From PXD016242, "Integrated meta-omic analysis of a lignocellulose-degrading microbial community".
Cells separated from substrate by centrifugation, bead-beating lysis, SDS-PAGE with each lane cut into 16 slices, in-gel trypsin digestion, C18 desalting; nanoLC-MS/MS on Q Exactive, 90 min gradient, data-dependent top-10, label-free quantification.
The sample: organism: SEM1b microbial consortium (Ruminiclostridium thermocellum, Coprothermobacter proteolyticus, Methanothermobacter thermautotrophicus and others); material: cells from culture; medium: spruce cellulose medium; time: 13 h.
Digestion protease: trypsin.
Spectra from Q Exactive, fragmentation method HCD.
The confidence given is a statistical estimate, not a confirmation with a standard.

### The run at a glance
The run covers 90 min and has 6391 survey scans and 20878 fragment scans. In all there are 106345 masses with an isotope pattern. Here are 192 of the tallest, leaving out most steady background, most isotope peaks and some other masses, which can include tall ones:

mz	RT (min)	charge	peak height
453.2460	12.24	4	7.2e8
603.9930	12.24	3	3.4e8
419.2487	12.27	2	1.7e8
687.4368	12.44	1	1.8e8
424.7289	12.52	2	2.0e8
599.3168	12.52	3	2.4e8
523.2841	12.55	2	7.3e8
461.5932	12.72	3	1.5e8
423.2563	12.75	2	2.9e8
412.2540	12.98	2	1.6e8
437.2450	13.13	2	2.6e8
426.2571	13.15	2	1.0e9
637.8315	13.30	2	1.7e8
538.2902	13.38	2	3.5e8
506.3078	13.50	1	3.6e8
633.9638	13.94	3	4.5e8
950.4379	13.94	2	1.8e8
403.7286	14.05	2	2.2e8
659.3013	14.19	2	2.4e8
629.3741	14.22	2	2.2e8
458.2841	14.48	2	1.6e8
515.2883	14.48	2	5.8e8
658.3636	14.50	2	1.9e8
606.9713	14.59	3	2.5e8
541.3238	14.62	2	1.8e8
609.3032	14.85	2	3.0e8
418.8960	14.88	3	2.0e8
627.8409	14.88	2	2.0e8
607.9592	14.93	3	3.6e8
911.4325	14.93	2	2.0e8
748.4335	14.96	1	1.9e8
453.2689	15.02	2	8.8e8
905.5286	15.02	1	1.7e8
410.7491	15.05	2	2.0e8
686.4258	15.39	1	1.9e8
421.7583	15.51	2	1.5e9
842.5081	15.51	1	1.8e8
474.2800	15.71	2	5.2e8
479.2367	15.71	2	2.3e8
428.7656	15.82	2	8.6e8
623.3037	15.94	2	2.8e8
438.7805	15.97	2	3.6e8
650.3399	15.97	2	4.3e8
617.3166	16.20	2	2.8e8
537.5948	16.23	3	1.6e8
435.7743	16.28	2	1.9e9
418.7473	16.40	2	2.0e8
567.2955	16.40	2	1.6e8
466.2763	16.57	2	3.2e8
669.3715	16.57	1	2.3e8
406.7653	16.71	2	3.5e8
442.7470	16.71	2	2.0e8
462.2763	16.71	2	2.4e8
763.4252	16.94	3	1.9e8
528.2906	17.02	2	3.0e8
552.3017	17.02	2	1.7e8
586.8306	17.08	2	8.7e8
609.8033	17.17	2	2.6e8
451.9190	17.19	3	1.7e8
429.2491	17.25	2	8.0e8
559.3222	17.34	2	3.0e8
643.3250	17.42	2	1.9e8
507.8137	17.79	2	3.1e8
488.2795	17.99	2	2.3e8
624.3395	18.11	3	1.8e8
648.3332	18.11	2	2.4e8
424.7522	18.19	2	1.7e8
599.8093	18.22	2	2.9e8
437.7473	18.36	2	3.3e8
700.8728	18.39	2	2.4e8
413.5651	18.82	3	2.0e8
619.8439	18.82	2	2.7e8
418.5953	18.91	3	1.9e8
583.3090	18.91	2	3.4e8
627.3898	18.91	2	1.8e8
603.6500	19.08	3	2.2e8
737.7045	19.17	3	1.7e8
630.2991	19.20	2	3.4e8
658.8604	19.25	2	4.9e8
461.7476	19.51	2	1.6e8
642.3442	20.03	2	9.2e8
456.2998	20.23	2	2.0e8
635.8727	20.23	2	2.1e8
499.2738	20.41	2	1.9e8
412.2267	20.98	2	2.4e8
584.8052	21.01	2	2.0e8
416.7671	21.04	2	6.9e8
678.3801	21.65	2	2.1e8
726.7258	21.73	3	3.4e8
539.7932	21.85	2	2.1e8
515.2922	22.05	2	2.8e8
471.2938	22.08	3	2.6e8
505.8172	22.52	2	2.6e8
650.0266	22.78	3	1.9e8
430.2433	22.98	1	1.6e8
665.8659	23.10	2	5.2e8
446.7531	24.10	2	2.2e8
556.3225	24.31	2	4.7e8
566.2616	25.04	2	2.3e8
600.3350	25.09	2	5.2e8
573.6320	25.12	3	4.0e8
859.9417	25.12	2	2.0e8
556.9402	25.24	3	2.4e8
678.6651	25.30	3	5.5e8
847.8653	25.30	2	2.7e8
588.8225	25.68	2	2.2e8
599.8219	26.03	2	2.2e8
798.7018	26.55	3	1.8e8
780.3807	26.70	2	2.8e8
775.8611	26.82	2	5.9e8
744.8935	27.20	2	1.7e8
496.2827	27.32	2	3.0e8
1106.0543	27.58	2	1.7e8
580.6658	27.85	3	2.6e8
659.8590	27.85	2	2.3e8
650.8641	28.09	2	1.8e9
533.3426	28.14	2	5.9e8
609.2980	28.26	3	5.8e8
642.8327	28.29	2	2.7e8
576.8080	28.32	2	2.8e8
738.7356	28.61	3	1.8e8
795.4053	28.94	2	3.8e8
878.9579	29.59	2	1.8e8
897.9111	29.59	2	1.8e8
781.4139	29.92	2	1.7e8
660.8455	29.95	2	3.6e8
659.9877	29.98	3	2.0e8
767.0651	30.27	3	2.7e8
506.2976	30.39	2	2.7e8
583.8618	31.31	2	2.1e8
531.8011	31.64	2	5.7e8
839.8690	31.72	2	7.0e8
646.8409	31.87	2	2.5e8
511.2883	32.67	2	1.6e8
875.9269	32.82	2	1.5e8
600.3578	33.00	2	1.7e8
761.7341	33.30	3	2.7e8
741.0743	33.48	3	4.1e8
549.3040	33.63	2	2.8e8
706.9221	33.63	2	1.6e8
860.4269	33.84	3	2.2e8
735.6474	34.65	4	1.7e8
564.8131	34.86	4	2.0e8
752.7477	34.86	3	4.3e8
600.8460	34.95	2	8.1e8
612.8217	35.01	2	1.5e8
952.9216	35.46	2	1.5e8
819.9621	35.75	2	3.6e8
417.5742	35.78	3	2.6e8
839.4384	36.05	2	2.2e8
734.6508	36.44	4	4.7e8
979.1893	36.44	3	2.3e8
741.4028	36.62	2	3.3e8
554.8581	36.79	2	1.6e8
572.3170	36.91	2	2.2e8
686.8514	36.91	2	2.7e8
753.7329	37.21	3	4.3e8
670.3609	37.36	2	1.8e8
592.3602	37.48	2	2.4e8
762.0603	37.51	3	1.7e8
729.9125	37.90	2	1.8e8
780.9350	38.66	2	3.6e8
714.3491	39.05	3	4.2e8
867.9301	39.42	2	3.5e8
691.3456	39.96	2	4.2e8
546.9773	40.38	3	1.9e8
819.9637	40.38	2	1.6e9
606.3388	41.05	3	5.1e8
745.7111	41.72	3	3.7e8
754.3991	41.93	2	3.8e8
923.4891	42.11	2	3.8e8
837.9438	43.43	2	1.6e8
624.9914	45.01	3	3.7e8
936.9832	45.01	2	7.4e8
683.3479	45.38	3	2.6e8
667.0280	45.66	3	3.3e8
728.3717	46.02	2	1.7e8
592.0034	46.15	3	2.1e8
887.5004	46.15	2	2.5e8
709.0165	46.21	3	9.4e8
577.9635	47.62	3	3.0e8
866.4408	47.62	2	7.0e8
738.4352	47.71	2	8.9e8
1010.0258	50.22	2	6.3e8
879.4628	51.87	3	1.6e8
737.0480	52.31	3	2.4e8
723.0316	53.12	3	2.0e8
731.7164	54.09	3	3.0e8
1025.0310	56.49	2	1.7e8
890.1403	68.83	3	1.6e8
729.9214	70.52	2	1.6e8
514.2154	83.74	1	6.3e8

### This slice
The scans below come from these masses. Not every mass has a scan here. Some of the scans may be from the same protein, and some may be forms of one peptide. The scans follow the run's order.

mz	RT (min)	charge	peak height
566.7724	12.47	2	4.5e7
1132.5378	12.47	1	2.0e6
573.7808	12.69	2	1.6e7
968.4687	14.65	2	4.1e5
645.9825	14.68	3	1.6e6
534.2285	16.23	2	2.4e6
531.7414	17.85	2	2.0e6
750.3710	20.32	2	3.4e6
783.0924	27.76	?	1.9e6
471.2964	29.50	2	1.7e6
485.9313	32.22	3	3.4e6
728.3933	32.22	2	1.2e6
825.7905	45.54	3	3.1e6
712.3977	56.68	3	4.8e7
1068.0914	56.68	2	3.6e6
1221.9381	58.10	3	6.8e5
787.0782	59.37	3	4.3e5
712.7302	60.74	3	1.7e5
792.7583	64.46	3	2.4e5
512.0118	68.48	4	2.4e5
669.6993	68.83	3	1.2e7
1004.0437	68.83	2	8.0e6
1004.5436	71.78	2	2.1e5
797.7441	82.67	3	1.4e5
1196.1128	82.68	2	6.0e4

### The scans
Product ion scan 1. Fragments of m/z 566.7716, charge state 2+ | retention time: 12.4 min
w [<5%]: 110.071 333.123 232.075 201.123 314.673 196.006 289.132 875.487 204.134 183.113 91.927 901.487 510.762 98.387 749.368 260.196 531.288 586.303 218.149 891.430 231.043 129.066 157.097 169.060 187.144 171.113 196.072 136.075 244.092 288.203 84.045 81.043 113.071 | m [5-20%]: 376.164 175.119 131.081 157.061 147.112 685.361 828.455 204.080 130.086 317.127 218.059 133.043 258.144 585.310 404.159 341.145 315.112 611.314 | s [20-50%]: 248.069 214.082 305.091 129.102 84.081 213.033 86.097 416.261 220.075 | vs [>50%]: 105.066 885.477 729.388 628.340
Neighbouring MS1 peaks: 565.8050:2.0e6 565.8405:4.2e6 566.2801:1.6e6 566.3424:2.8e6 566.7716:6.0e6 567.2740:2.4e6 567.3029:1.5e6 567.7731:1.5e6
Ion assignments: y1 = 175.12 | y2 = 288.20 | y3 = 416.26 | y4 = 531.29 | y5 = 628.34 | y5^2 = 314.67 | y6 = 729.39 | y7 = 828.46 | y8 = 885.48 | b2 = 248.07 | b3 = 305.09 | b4 = 404.16 | y5-17 = 611.31 | a2 = 220.08 | a4 = 376.16 | int GV-28 = 129.10 | int GV = 157.10 | int VT-18 = 183.11 | int VT = 201.12 | int C(cam)G = 218.06 | int DQ = 244.09 | int GVT = 258.14 | int C(cam)GV = 317.13 | int PDQ = 341.15 | Q-17 immonium = 84.05 | L/I immonium = 86.10 | C(cam) immonium = 133.04
Candidate sequences: {"SC(cam)GVTPDQIR": "90%"}

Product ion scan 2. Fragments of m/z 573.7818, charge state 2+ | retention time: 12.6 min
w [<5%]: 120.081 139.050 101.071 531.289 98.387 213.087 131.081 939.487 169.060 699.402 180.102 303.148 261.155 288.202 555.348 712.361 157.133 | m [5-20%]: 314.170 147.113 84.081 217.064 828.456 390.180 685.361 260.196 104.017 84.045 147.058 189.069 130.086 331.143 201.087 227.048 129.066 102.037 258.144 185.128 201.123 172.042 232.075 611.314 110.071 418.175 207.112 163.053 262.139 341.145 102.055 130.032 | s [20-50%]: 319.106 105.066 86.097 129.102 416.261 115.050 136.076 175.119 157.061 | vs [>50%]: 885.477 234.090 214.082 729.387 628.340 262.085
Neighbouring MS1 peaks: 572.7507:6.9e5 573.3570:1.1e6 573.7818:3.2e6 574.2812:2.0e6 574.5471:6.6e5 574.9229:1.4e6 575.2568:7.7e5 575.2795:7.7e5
Against scan 1, this peptide measures about 14.02 Da heavier. The peaks in common include scan 1's y1, y2, y3, y4, y5, y6, y7 and y8. Moved by the same mass: that scan's b2 to 262.09, b3 to 319.11, b4 to 418.18.
Ion assignments: y1 = 175.12 | y2 = 288.20 | y3 = 416.26 | y4 = 531.29 | y5 = 628.34 | y6 = 729.39 | y7 = 828.46 | y8 = 885.48 | b2 = 262.09 | b3 = 319.11 | b4 = 418.18 | y5-17 = 611.31 | y6-17 = 712.36 | a2 = 234.09 | a4 = 390.18 | int VT = 201.12 | int PD = 213.09 | int C(pam)G = 232.08 | int GVT = 258.14 | int C(pam)GV = 331.14 | int PDQ = 341.15 | Q-17 immonium = 84.05 | L/I immonium = 86.10 | Q immonium = 101.07
Candidate sequences: {"SC(pam)GVTPDQIR": "75%"}

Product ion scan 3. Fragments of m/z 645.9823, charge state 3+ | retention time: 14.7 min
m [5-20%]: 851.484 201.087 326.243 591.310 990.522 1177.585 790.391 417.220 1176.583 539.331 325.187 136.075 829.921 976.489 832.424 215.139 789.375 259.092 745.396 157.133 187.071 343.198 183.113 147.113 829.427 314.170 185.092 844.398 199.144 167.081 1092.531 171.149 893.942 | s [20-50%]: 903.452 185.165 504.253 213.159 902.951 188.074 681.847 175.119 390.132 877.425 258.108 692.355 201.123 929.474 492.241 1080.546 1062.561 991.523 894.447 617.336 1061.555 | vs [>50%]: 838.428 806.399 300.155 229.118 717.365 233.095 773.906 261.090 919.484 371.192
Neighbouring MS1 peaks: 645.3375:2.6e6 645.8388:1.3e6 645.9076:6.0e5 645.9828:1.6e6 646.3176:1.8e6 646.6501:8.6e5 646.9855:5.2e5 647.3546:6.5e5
Ion assignments: y1 = 175.12 | y4 = 417.22 | y5 = 504.25 | y6 = 617.34 | y7 = 745.40 | y8 = 832.42 | y9 = 929.47 | y12^2 = 681.85 | y13^2 = 717.37 | y14^2 = 773.91 | y15^2 = 838.43 | y16^2 = 902.95 | b2 = 261.09 | b3 = 390.13 | b7 = 844.40 | y15-18^2 = 829.43 | y15-17^2 = 829.92 | y16-18^2 = 893.94 | a2 = 233.10 | int ELA = 314.17 | Y immonium = 136.08 | y16^2 iso1 = 903.45
Candidate sequences: {"MEELANRYPSQLSGGQR": "99%"}

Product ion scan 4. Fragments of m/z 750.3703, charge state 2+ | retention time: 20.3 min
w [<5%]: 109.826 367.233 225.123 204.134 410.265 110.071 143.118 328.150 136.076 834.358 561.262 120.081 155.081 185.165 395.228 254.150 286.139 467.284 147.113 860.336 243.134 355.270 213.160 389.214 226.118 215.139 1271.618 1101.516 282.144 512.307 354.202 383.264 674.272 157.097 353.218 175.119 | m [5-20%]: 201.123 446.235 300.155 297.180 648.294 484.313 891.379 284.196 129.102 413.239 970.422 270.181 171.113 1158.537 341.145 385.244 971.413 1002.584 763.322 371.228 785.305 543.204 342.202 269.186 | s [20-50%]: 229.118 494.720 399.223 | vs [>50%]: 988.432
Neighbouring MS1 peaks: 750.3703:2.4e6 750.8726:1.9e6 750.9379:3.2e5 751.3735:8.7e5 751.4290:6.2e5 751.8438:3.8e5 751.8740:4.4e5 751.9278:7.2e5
Ion assignments: y1 = 147.11 | y2 = 204.13 | y4 = 389.21 | y5 = 446.24 | y6 = 561.26 | y7 = 648.29 | y8 = 763.32 | y9 = 834.36 | y10 = 891.38 | y11 = 988.43 | y11^2 = 494.72 | y12 = 1101.52 | y13 = 1158.54 | y14 = 1271.62 | b2 = 229.12 | b3 = 342.20 | b4 = 399.22 | b5 = 512.31 | y1-18 = 129.10 | y11-18 = 970.42 | y11-17 = 971.41 | a2 = 201.12 | a4 = 371.23 | a5 = 484.31 | int LG-28 = 143.12 | int PG = 155.08 | int LG = 171.11 | int EL-28 = 215.14 | int EL-18 = 225.12 | int PGA = 226.12 | int EL = 243.13 | int ELG-18 = 282.14 | int LGL = 284.20 | int ELG = 300.16 | int PGAD = 341.15 | int ELGL = 413.24 | int PGADSD = 543.20
Candidate sequences: {"VELGLPGADSDGGQGK": "99%"}

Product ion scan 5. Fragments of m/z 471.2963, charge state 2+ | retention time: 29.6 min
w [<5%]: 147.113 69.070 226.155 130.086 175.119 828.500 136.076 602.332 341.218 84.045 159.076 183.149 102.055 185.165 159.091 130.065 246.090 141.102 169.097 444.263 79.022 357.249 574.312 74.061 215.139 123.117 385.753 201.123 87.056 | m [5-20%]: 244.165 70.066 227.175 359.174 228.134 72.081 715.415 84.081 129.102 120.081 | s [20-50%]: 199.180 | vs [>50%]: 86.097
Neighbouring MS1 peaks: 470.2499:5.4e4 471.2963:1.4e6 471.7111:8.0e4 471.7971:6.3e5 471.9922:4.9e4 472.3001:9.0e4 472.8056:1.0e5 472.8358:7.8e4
Ion assignments: y1 = 147.11 | y2 = 244.17 | y3 = 357.25 | y5 = 602.33 | y6 = 715.42 | y7 = 828.50 | b2 = 227.18 | y1-18 = 129.10 | y1-17 = 130.09 | y2-18 = 226.16 | a2 = 199.18 | int LN = 228.13 | int NM = 246.09 | int LLN = 341.22 | int LNM = 359.17 | P immonium = 70.07 | K-17 immonium = 84.08 | L/I immonium = 86.10 | N immonium = 87.06
Candidate sequences: {"ILLNMLPK": "99%"}

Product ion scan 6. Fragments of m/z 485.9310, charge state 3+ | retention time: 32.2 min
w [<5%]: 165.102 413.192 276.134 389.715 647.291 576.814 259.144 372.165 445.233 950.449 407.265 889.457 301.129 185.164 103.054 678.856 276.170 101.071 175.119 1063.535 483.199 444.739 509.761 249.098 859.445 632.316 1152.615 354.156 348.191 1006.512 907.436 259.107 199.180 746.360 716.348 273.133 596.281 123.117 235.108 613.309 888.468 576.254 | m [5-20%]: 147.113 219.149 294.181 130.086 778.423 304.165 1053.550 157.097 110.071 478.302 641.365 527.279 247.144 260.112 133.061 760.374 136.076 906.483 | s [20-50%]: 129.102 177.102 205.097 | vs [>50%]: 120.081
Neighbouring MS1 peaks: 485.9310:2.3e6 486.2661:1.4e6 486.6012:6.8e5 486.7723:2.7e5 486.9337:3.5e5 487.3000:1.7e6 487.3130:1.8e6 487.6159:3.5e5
Ion assignments: y1 = 147.11 | y2 = 294.18 | y3 = 407.27 | y4 = 478.30 | y5 = 641.37 | y6 = 778.42 | y6^2 = 389.72 | y7 = 906.48 | y8 = 1053.55 | y8^2 = 527.28 | y9 = 1152.62 | y9^2 = 576.81 | y11^2 = 678.86 | b2 = 157.10 | b3 = 304.17 | y1-17 = 130.09 | y7-17 = 889.46 | y7-17^2 = 445.23 | a2 = 129.10 | a3 = 276.17 | int GF-28 = 177.10 | int GF = 205.10 | int FV-28 = 219.15 | int YA = 235.11 | int FV = 247.14 | int HY-28 = 273.13 | int FQ = 276.13 | int HY = 301.13 | int YAL = 348.19 | int HYA = 372.17 | int FQH = 413.19 | int FQHY = 576.25 | Q immonium = 101.07 | H immonium = 110.07 | F immonium = 120.08 | Y immonium = 136.08
Candidate sequences: {"VGFVFQHYALFK": "99%"}

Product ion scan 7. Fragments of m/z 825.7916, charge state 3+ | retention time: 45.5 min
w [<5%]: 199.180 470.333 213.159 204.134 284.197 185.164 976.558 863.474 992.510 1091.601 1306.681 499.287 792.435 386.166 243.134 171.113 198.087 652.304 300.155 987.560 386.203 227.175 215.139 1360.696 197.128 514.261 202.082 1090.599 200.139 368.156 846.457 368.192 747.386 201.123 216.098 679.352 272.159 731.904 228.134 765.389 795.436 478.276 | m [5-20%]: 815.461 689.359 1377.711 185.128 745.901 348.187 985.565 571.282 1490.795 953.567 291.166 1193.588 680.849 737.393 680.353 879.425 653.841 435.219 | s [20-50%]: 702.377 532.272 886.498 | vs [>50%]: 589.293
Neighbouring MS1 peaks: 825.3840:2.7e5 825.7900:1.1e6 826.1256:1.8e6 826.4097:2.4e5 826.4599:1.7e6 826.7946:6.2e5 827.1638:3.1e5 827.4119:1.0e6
Ion assignments: y2 = 204.13 | y3 = 291.17 | y4 = 348.19 | y5 = 435.22 | y6 = 532.27 | y7 = 589.29 | y8 = 702.38 | y9 = 815.46 | y10 = 886.50 | y11 = 985.57 | b2 = 185.13 | b3 = 272.16 | b4 = 386.20 | b5 = 499.29 | b8 = 863.47 | b9 = 976.56 | b10 = 1090.60 | b13 = 1377.71 | b13^2 = 689.36 | b14 = 1490.80 | b14^2 = 745.90 | b15^2 = 795.44 | y6-18 = 514.26 | y7-18 = 571.28 | b4-18 = 368.19 | b13-17 = 1360.70 | b13-18^2 = 680.35 | b13-17^2 = 680.85 | b14-17^2 = 737.39 | int VA = 171.11 | int LV-28 = 185.16 | int NT-18 = 198.09 | int LL-28 = 199.18 | int NI-28 = 200.14 | int LS = 201.12 | int SN = 202.08 | int LV = 213.16 | int EL-28 = 215.14 | int NT = 216.10 | int LL = 227.18 | int NI = 228.13 | int EL = 243.13 | int LVA = 284.20 | int GEL = 300.16 | int PSGSG = 386.17 | int INLH = 478.28 | b10 iso1 = 1091.60
Candidate sequences: {"ALSNINLHINTGELVALLGPSGSGK": "99%"}

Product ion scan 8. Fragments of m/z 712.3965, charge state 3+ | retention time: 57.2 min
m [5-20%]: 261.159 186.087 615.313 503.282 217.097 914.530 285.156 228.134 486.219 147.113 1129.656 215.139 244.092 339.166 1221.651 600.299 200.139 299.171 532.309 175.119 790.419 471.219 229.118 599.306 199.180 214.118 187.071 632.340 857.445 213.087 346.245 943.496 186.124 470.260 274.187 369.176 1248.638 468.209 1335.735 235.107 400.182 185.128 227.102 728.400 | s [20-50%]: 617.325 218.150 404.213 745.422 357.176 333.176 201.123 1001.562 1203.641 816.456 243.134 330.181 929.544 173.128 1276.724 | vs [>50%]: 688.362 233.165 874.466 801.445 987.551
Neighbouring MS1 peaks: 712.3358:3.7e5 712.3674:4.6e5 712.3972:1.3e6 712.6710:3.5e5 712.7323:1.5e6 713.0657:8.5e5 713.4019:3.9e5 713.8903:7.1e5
Ion assignments: y1 = 147.11 | y2 = 218.15 | y3 = 333.18 | y4 = 404.21 | y5 = 503.28 | y6 = 617.33 | y7 = 688.36 | y8 = 801.45 | y9 = 914.53 | y10 = 1001.56 | b5 = 632.34 | b6 = 745.42 | b7 = 874.47 | b8 = 987.55 | b10 = 1221.65 | y2-18 = 200.14 | y2-17 = 201.12 | y6-17 = 600.30 | b3-18^2 = 186.12 | b5-17 = 615.31 | b6-17 = 728.40 | b7-17 = 857.45 | b10-18 = 1203.64 | int LA = 185.13 | int AN = 186.09 | int AD = 187.07 | int NV = 214.12 | int IE-28 = 215.14 | int FS-18 = 217.10 | int NL = 228.13 | int FI-28 = 233.17 | int FS = 235.11 | int IE = 243.13 | int EN = 244.09 | int FI = 261.16 | int ANV = 285.16 | int LAN = 299.17 | int IEN-18 = 339.17 | int IEN = 357.18 | int NVAD = 400.18 | int IENL = 470.26 | int ENLE = 486.22
Candidate sequences: {"KFIENLEIFSLLANVADAK": "99%"}

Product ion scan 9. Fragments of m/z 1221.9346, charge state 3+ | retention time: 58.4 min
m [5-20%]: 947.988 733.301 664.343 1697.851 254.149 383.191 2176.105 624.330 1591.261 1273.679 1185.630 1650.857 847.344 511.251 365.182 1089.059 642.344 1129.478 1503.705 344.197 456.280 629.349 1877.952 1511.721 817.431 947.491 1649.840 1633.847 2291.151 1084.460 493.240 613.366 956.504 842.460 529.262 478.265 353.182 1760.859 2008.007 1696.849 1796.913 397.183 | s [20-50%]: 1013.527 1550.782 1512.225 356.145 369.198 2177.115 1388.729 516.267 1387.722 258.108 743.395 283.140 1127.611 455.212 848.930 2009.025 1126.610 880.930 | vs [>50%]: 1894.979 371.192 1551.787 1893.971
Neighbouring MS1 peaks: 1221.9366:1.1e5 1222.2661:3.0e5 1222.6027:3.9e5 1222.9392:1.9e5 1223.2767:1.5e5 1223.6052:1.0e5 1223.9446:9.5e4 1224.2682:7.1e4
Ion assignments: y3 = 369.20 | y4 = 516.27 | y5 = 629.35 | y6 = 743.40 | y7 = 842.46 | y8 = 956.50 | y9 = 1013.53 | y10 = 1126.61 | y11 = 1273.68 | y12 = 1387.72 | y13 = 1550.78 | y14 = 1649.84 | y15 = 1796.91 | y16 = 1893.97 | y16^2 = 947.49 | y17 = 2008.01 | y19 = 2176.11 | y26^2 = 1511.72 | b3 = 371.19 | b6 = 642.34 | b3-18 = 353.18 | b6-18 = 624.33 | int NPA = 283.14 | int PFV = 344.20 | int PEE = 356.15 | int NPAN = 397.18 | int PEEV = 455.21 | int PEEVYD = 733.30 | y16^2 iso1 = 947.99 | y10 iso1 = 1127.61 | y12 iso1 = 1388.73 | y13 iso1 = 1551.79 | y14 iso1 = 1650.86 | y16 iso1 = 1894.98 | y19 iso1 = 2177.12
Candidate sequences: {"IEQIGTPEEVYDNPANPFVYNFLGNVNLFHGR": "99%"}

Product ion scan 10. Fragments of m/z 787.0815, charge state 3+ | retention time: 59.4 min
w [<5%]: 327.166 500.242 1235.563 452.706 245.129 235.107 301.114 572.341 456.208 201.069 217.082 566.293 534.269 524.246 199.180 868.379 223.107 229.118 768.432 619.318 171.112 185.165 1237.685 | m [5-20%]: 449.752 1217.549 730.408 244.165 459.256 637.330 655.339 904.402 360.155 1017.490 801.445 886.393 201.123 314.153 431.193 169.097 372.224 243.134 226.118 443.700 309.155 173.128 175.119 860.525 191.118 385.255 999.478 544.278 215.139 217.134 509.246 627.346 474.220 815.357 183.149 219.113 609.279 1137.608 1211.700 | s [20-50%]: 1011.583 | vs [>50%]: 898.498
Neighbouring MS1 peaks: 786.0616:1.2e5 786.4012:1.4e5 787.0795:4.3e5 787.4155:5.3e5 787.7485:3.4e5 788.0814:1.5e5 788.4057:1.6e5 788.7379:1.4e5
Ion assignments: y2 = 244.17 | y4 = 372.22 | y5 = 459.26 | y6 = 572.34 | y8 = 730.41 | y9 = 801.45 | y10 = 898.50 | y10^2 = 449.75 | y11 = 1011.58 | y13 = 1211.70 | b4 = 474.22 | b8 = 904.40 | b8^2 = 452.71 | b9 = 1017.49 | b9^2 = 509.25 | b11 = 1235.56 | b4-18 = 456.21 | b7-18 = 815.36 | b8-18 = 886.39 | b8-18^2 = 443.70 | b9-18 = 999.48 | b9-18^2 = 500.24 | b11-18 = 1217.55 | b11-18^2 = 609.28 | a2 = 217.08 | int PA = 169.10 | int SI-28 = 173.13 | int SI = 201.12 | int TL = 215.14 | int PF-28 = 217.13 | int PAG = 226.12 | int PF = 245.13 | int PAGT = 327.17 | int PFD = 360.16 | int PFDA = 431.19 | int PFDAL = 544.28
Candidate sequences: {"EDKTPFDALMSILPAGTLSGAPK": "99%"}

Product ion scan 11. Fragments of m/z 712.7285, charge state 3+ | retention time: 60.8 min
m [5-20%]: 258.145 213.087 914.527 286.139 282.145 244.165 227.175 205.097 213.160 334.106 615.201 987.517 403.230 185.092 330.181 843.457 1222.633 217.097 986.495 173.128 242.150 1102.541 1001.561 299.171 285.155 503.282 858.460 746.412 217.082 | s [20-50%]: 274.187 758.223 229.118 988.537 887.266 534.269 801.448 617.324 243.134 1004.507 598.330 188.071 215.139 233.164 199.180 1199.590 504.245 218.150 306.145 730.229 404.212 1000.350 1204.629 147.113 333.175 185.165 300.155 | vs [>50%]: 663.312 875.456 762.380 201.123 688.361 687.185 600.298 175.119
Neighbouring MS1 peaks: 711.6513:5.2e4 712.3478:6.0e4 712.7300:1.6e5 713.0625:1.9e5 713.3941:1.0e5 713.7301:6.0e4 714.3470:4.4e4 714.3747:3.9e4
Compared with scan 8, this peptide measures about 1.00 Da heavier. Recurring here: scan 8's y3, y4, y5, y6, y7, y8, y9 and y10. Moved by the same mass: scan 8's b6 to 746.41, b7 to 875.46, b8 to 988.54, b10 to 1222.63.
Ion assignments: y1 = 147.11 | y2 = 218.15 | y3 = 333.18 | y4 = 404.21 | y5 = 503.28 | y6 = 617.32 | y7 = 688.36 | y8 = 801.45 | y9 = 914.53 | y10 = 1001.56 | b6 = 746.41 | b7 = 875.46 | b8 = 988.54 | b10 = 1222.63 | y2-17 = 201.12 | y6-17 = 600.30 | b10-18 = 1204.63 | b15-17^2 = 858.46 | int ANV = 285.16 | int VAD = 286.14 | int LAN = 299.17
Candidate sequences: {"KFIEN(deam)LEIFSLLANVADAK": "90%"}

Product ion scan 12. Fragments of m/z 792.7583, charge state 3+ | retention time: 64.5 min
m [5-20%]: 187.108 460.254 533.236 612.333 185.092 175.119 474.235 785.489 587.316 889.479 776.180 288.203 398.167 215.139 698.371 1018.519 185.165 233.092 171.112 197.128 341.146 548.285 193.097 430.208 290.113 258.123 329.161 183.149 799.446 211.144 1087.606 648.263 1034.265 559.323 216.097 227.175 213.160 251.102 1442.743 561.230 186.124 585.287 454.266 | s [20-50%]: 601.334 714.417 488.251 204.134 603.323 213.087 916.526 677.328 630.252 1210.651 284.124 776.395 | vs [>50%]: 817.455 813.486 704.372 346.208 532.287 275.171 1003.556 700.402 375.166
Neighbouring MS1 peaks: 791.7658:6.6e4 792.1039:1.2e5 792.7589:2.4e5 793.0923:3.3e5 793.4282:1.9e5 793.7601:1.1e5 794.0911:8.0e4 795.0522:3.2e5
Ion assignments: no assignments
Candidate sequences: no confident match

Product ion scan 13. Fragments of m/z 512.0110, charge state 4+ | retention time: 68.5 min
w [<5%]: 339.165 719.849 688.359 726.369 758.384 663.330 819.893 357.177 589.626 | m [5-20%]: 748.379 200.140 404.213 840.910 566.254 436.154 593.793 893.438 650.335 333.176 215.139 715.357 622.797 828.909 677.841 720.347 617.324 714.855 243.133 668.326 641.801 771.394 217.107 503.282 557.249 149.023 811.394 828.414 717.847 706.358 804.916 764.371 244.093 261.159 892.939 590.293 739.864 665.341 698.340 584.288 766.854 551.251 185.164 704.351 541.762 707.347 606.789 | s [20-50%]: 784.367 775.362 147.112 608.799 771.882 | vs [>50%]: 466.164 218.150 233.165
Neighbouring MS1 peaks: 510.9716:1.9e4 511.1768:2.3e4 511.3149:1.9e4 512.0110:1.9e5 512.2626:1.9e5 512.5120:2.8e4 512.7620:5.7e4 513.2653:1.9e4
Ion assignments: no assignments
Candidate sequences: not identified

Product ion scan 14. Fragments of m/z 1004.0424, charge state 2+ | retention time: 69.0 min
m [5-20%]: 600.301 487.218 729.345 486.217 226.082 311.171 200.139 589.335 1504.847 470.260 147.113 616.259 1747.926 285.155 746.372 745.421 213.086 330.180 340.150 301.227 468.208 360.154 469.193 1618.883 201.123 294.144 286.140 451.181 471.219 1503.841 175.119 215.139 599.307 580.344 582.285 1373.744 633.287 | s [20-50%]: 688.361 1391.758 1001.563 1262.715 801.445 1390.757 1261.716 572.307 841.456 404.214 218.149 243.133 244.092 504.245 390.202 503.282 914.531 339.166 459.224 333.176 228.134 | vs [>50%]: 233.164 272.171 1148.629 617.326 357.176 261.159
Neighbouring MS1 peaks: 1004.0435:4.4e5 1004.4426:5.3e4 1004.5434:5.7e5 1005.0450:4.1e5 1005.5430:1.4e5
Against scan 8, the neutral mass is about 128.10 Da lighter. Recurring here: that scan's y2, y3, y4, y5, y7, y8, y9 and y10. Shifted by that mass: that scan's b5 to 504.25 (b4 here), b6 to 617.33 (b5 here), b7 to 746.37 (b6 here).
Ion assignments: y1 = 147.11 | y2 = 218.15 | y3 = 333.18 | y4 = 404.21 | y5 = 503.28 | y7 = 688.36 | y8 = 801.45 | y9 = 914.53 | y10 = 1001.56 | y11 = 1148.63 | y12 = 1261.72 | y14 = 1503.84 | b2 = 261.16 | b3 = 390.20 | b4 = 504.25 | b5 = 617.33 | b6 = 746.37 | b12 = 1390.76 | y2-18 = 200.14 | y2-17 = 201.12 | b4-17 = 487.22 | b5-17 = 600.30 | b6-17 = 729.35 | b12-17 = 1373.74 | a2 = 233.16 | a5 = 589.34 | int IE-28 = 215.14 | int EN-18 = 226.08 | int NL = 228.13 | int IE = 243.13 | int EN = 244.09 | int ANV = 285.16 | int VAD = 286.14 | int IEN-18 = 339.17 | int IEN = 357.18 | int IENL = 470.26 | int ENLE = 486.22 | y12 iso1 = 1262.72 | b12 iso1 = 1391.76 | y14 iso1 = 1504.85
Candidate sequences: {"FIENLEIFSLLANVADAK": "99%"}

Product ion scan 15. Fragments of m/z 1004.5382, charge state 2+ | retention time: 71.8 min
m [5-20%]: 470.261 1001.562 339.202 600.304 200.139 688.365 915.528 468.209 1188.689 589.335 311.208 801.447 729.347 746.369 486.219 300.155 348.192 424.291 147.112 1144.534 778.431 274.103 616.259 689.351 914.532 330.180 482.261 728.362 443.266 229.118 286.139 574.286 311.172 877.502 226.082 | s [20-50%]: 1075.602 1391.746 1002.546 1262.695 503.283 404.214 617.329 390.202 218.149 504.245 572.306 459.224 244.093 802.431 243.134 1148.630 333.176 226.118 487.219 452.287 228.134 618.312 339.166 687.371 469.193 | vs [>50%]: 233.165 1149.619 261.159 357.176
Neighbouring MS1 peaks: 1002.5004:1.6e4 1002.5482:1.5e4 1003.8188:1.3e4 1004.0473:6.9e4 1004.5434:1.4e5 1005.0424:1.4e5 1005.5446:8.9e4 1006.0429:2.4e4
Against scan 14, this peptide measures about 0.99 Da heavier. Recurring here: that scan's b4, b5, b6, y1, y2, y3, y4 and y5. Moved by the same mass: scan 14's y7 to 689.35, y8 to 802.43, y10 to 1002.55, y11 to 1149.62, y12 to 1262.70.
Ion assignments: y1 = 147.11 | y2 = 218.15 | y3 = 333.18 | y4 = 404.21 | y5 = 503.28 | y6 = 618.31 | y7 = 689.35 | y8 = 802.43 | y10 = 1002.55 | y11 = 1149.62 | y12 = 1262.70 | y13 = 1391.75 | b2 = 261.16 | b3 = 390.20 | b4 = 504.25 | b5 = 617.33 | b6 = 746.37 | y2-18 = 200.14 | y13-18^2 = 687.37 | b4-17 = 487.22 | b5-17 = 600.30 | b6-18 = 728.36 | b6-17 = 729.35 | a2 = 233.17 | a5 = 589.34 | int EN-18 = 226.08 | int NL = 228.13 | int IE = 243.13 | int EN = 244.09 | int AN(deam)V = 286.14 | int LAN(deam) = 300.16 | int IFS-18 = 330.18 | int IEN-18 = 339.17 | int IFS = 348.19 | int IEN = 357.18 | int IENL = 470.26 | int ENLE = 486.22
Candidate sequences: {"FIENLEIFSLLAN(deam)VADAK": "98%"}

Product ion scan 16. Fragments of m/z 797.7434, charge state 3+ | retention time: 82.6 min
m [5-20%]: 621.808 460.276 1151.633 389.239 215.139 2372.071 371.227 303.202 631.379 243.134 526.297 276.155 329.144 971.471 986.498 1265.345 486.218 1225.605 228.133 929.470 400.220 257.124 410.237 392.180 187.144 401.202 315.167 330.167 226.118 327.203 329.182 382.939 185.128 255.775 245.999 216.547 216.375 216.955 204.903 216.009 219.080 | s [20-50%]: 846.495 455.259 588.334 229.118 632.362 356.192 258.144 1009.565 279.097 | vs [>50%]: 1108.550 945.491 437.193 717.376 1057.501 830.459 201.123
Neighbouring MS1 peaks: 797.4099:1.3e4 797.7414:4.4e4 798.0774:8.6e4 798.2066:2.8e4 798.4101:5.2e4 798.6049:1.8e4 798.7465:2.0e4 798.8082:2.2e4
Ion assignments: y2 = 276.16 | y3 = 389.24 | y4 = 460.28 | y5 = 588.33 | y6 = 717.38 | y7 = 830.46 | y8 = 945.49 | y9 = 1108.55 | b2 = 201.12 | b4 = 371.23 | b10 = 1057.50 | y2-18 = 258.14 | int AL = 185.13 | int IE-28 = 215.14 | int DL = 229.12 | int IE = 243.13 | int YD = 279.10 | int EQA = 329.14 | int IYD = 392.18 | int DIEQ = 486.22
Candidate sequences: {"LSIGIEDVDDLIYDIEQALEK": "99%"}

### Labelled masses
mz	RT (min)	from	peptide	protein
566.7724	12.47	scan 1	SC(cam)GVTPDQIR	O-acetylhomoserine/O-acetylserine sulfhydrylase (A3DGI4)
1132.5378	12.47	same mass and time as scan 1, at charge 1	SC(cam)GVTPDQIR	O-acetylhomoserine/O-acetylserine sulfhydrylase (A3DGI4)
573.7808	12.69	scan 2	SC(pam)GVTPDQIR (uncertain)	O-acetylhomoserine/O-acetylserine sulfhydrylase (A3DGI4), if the peptide is right
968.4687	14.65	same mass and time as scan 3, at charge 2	MEELANRYPSQLSGGQR	Sulfate ABC transporter, ATPase subunit (A3DIF7)
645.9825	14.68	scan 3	MEELANRYPSQLSGGQR	Sulfate ABC transporter, ATPase subunit (A3DIF7)
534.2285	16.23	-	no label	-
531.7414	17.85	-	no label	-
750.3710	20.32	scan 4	VELGLPGADSDGGQGK	Sulfate ABC transporter, ATPase subunit (A3DIF7)
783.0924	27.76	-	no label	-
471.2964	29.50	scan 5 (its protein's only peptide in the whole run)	ILLNMLPK	Stage 0 sporulation protein A homolog (A3DCZ0) (rests on one peptide)
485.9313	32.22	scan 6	VGFVFQHYALFK	Sulfate ABC transporter, ATPase subunit (A3DIF7)
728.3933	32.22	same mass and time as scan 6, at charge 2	VGFVFQHYALFK	Sulfate ABC transporter, ATPase subunit (A3DIF7)
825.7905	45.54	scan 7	ALSNINLHINTGELVALLGPSGSGK	Sulfate ABC transporter, ATPase subunit (A3DIF7)
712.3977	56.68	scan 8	KFIENLEIFSLLANVADAK	O-acetylhomoserine/O-acetylserine sulfhydrylase (A3DGI4)
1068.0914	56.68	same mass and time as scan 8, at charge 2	KFIENLEIFSLLANVADAK	O-acetylhomoserine/O-acetylserine sulfhydrylase (A3DGI4)
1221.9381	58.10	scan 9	IEQIGTPEEVYDNPANPFVYNFLGNVNLFHGR	Sulfate ABC transporter, ATPase subunit (A3DIF7)
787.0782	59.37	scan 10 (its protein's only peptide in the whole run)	EDKTPFDALMSILPAGTLSGAPK	trpE (rests on one peptide)
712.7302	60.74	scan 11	KFIEN(deam)LEIFSLLANVADAK	O-acetylhomoserine/O-acetylserine sulfhydrylase (A3DGI4)
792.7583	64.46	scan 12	no label	-
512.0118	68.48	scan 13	no label	-
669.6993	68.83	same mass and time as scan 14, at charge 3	FIENLEIFSLLANVADAK	O-acetylhomoserine/O-acetylserine sulfhydrylase (A3DGI4)
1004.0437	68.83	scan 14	FIENLEIFSLLANVADAK	O-acetylhomoserine/O-acetylserine sulfhydrylase (A3DGI4)
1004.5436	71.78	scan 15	FIENLEIFSLLAN(deam)VADAK	O-acetylhomoserine/O-acetylserine sulfhydrylase (A3DGI4)
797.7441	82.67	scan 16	LSIGIEDVDDLIYDIEQALEK	O-acetylhomoserine/O-acetylserine sulfhydrylase (A3DGI4)
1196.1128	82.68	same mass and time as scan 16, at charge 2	LSIGIEDVDDLIYDIEQALEK	O-acetylhomoserine/O-acetylserine sulfhydrylase (A3DGI4)

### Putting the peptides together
- Scans 1, 8, 11, 14, 15 and 16: 4 peptides of O-acetylhomoserine/O-acetylserine sulfhydrylase (Cthe_1842, A3DGI4, Acetivibrio thermocellus). These scans cover residues 357-375 and 396-426 of its 430 residues. Scan 2 may belong here too.
- Scans 3, 4, 6, 7 and 9: 5 peptides of Sulfate ABC transporter, ATPase subunit (Cthe_2534, A3DIF7, Acetivibrio thermocellus). These scans cover residues 17-41, 76-87, 126-142, 215-246 and 252-267 of its 354 residues.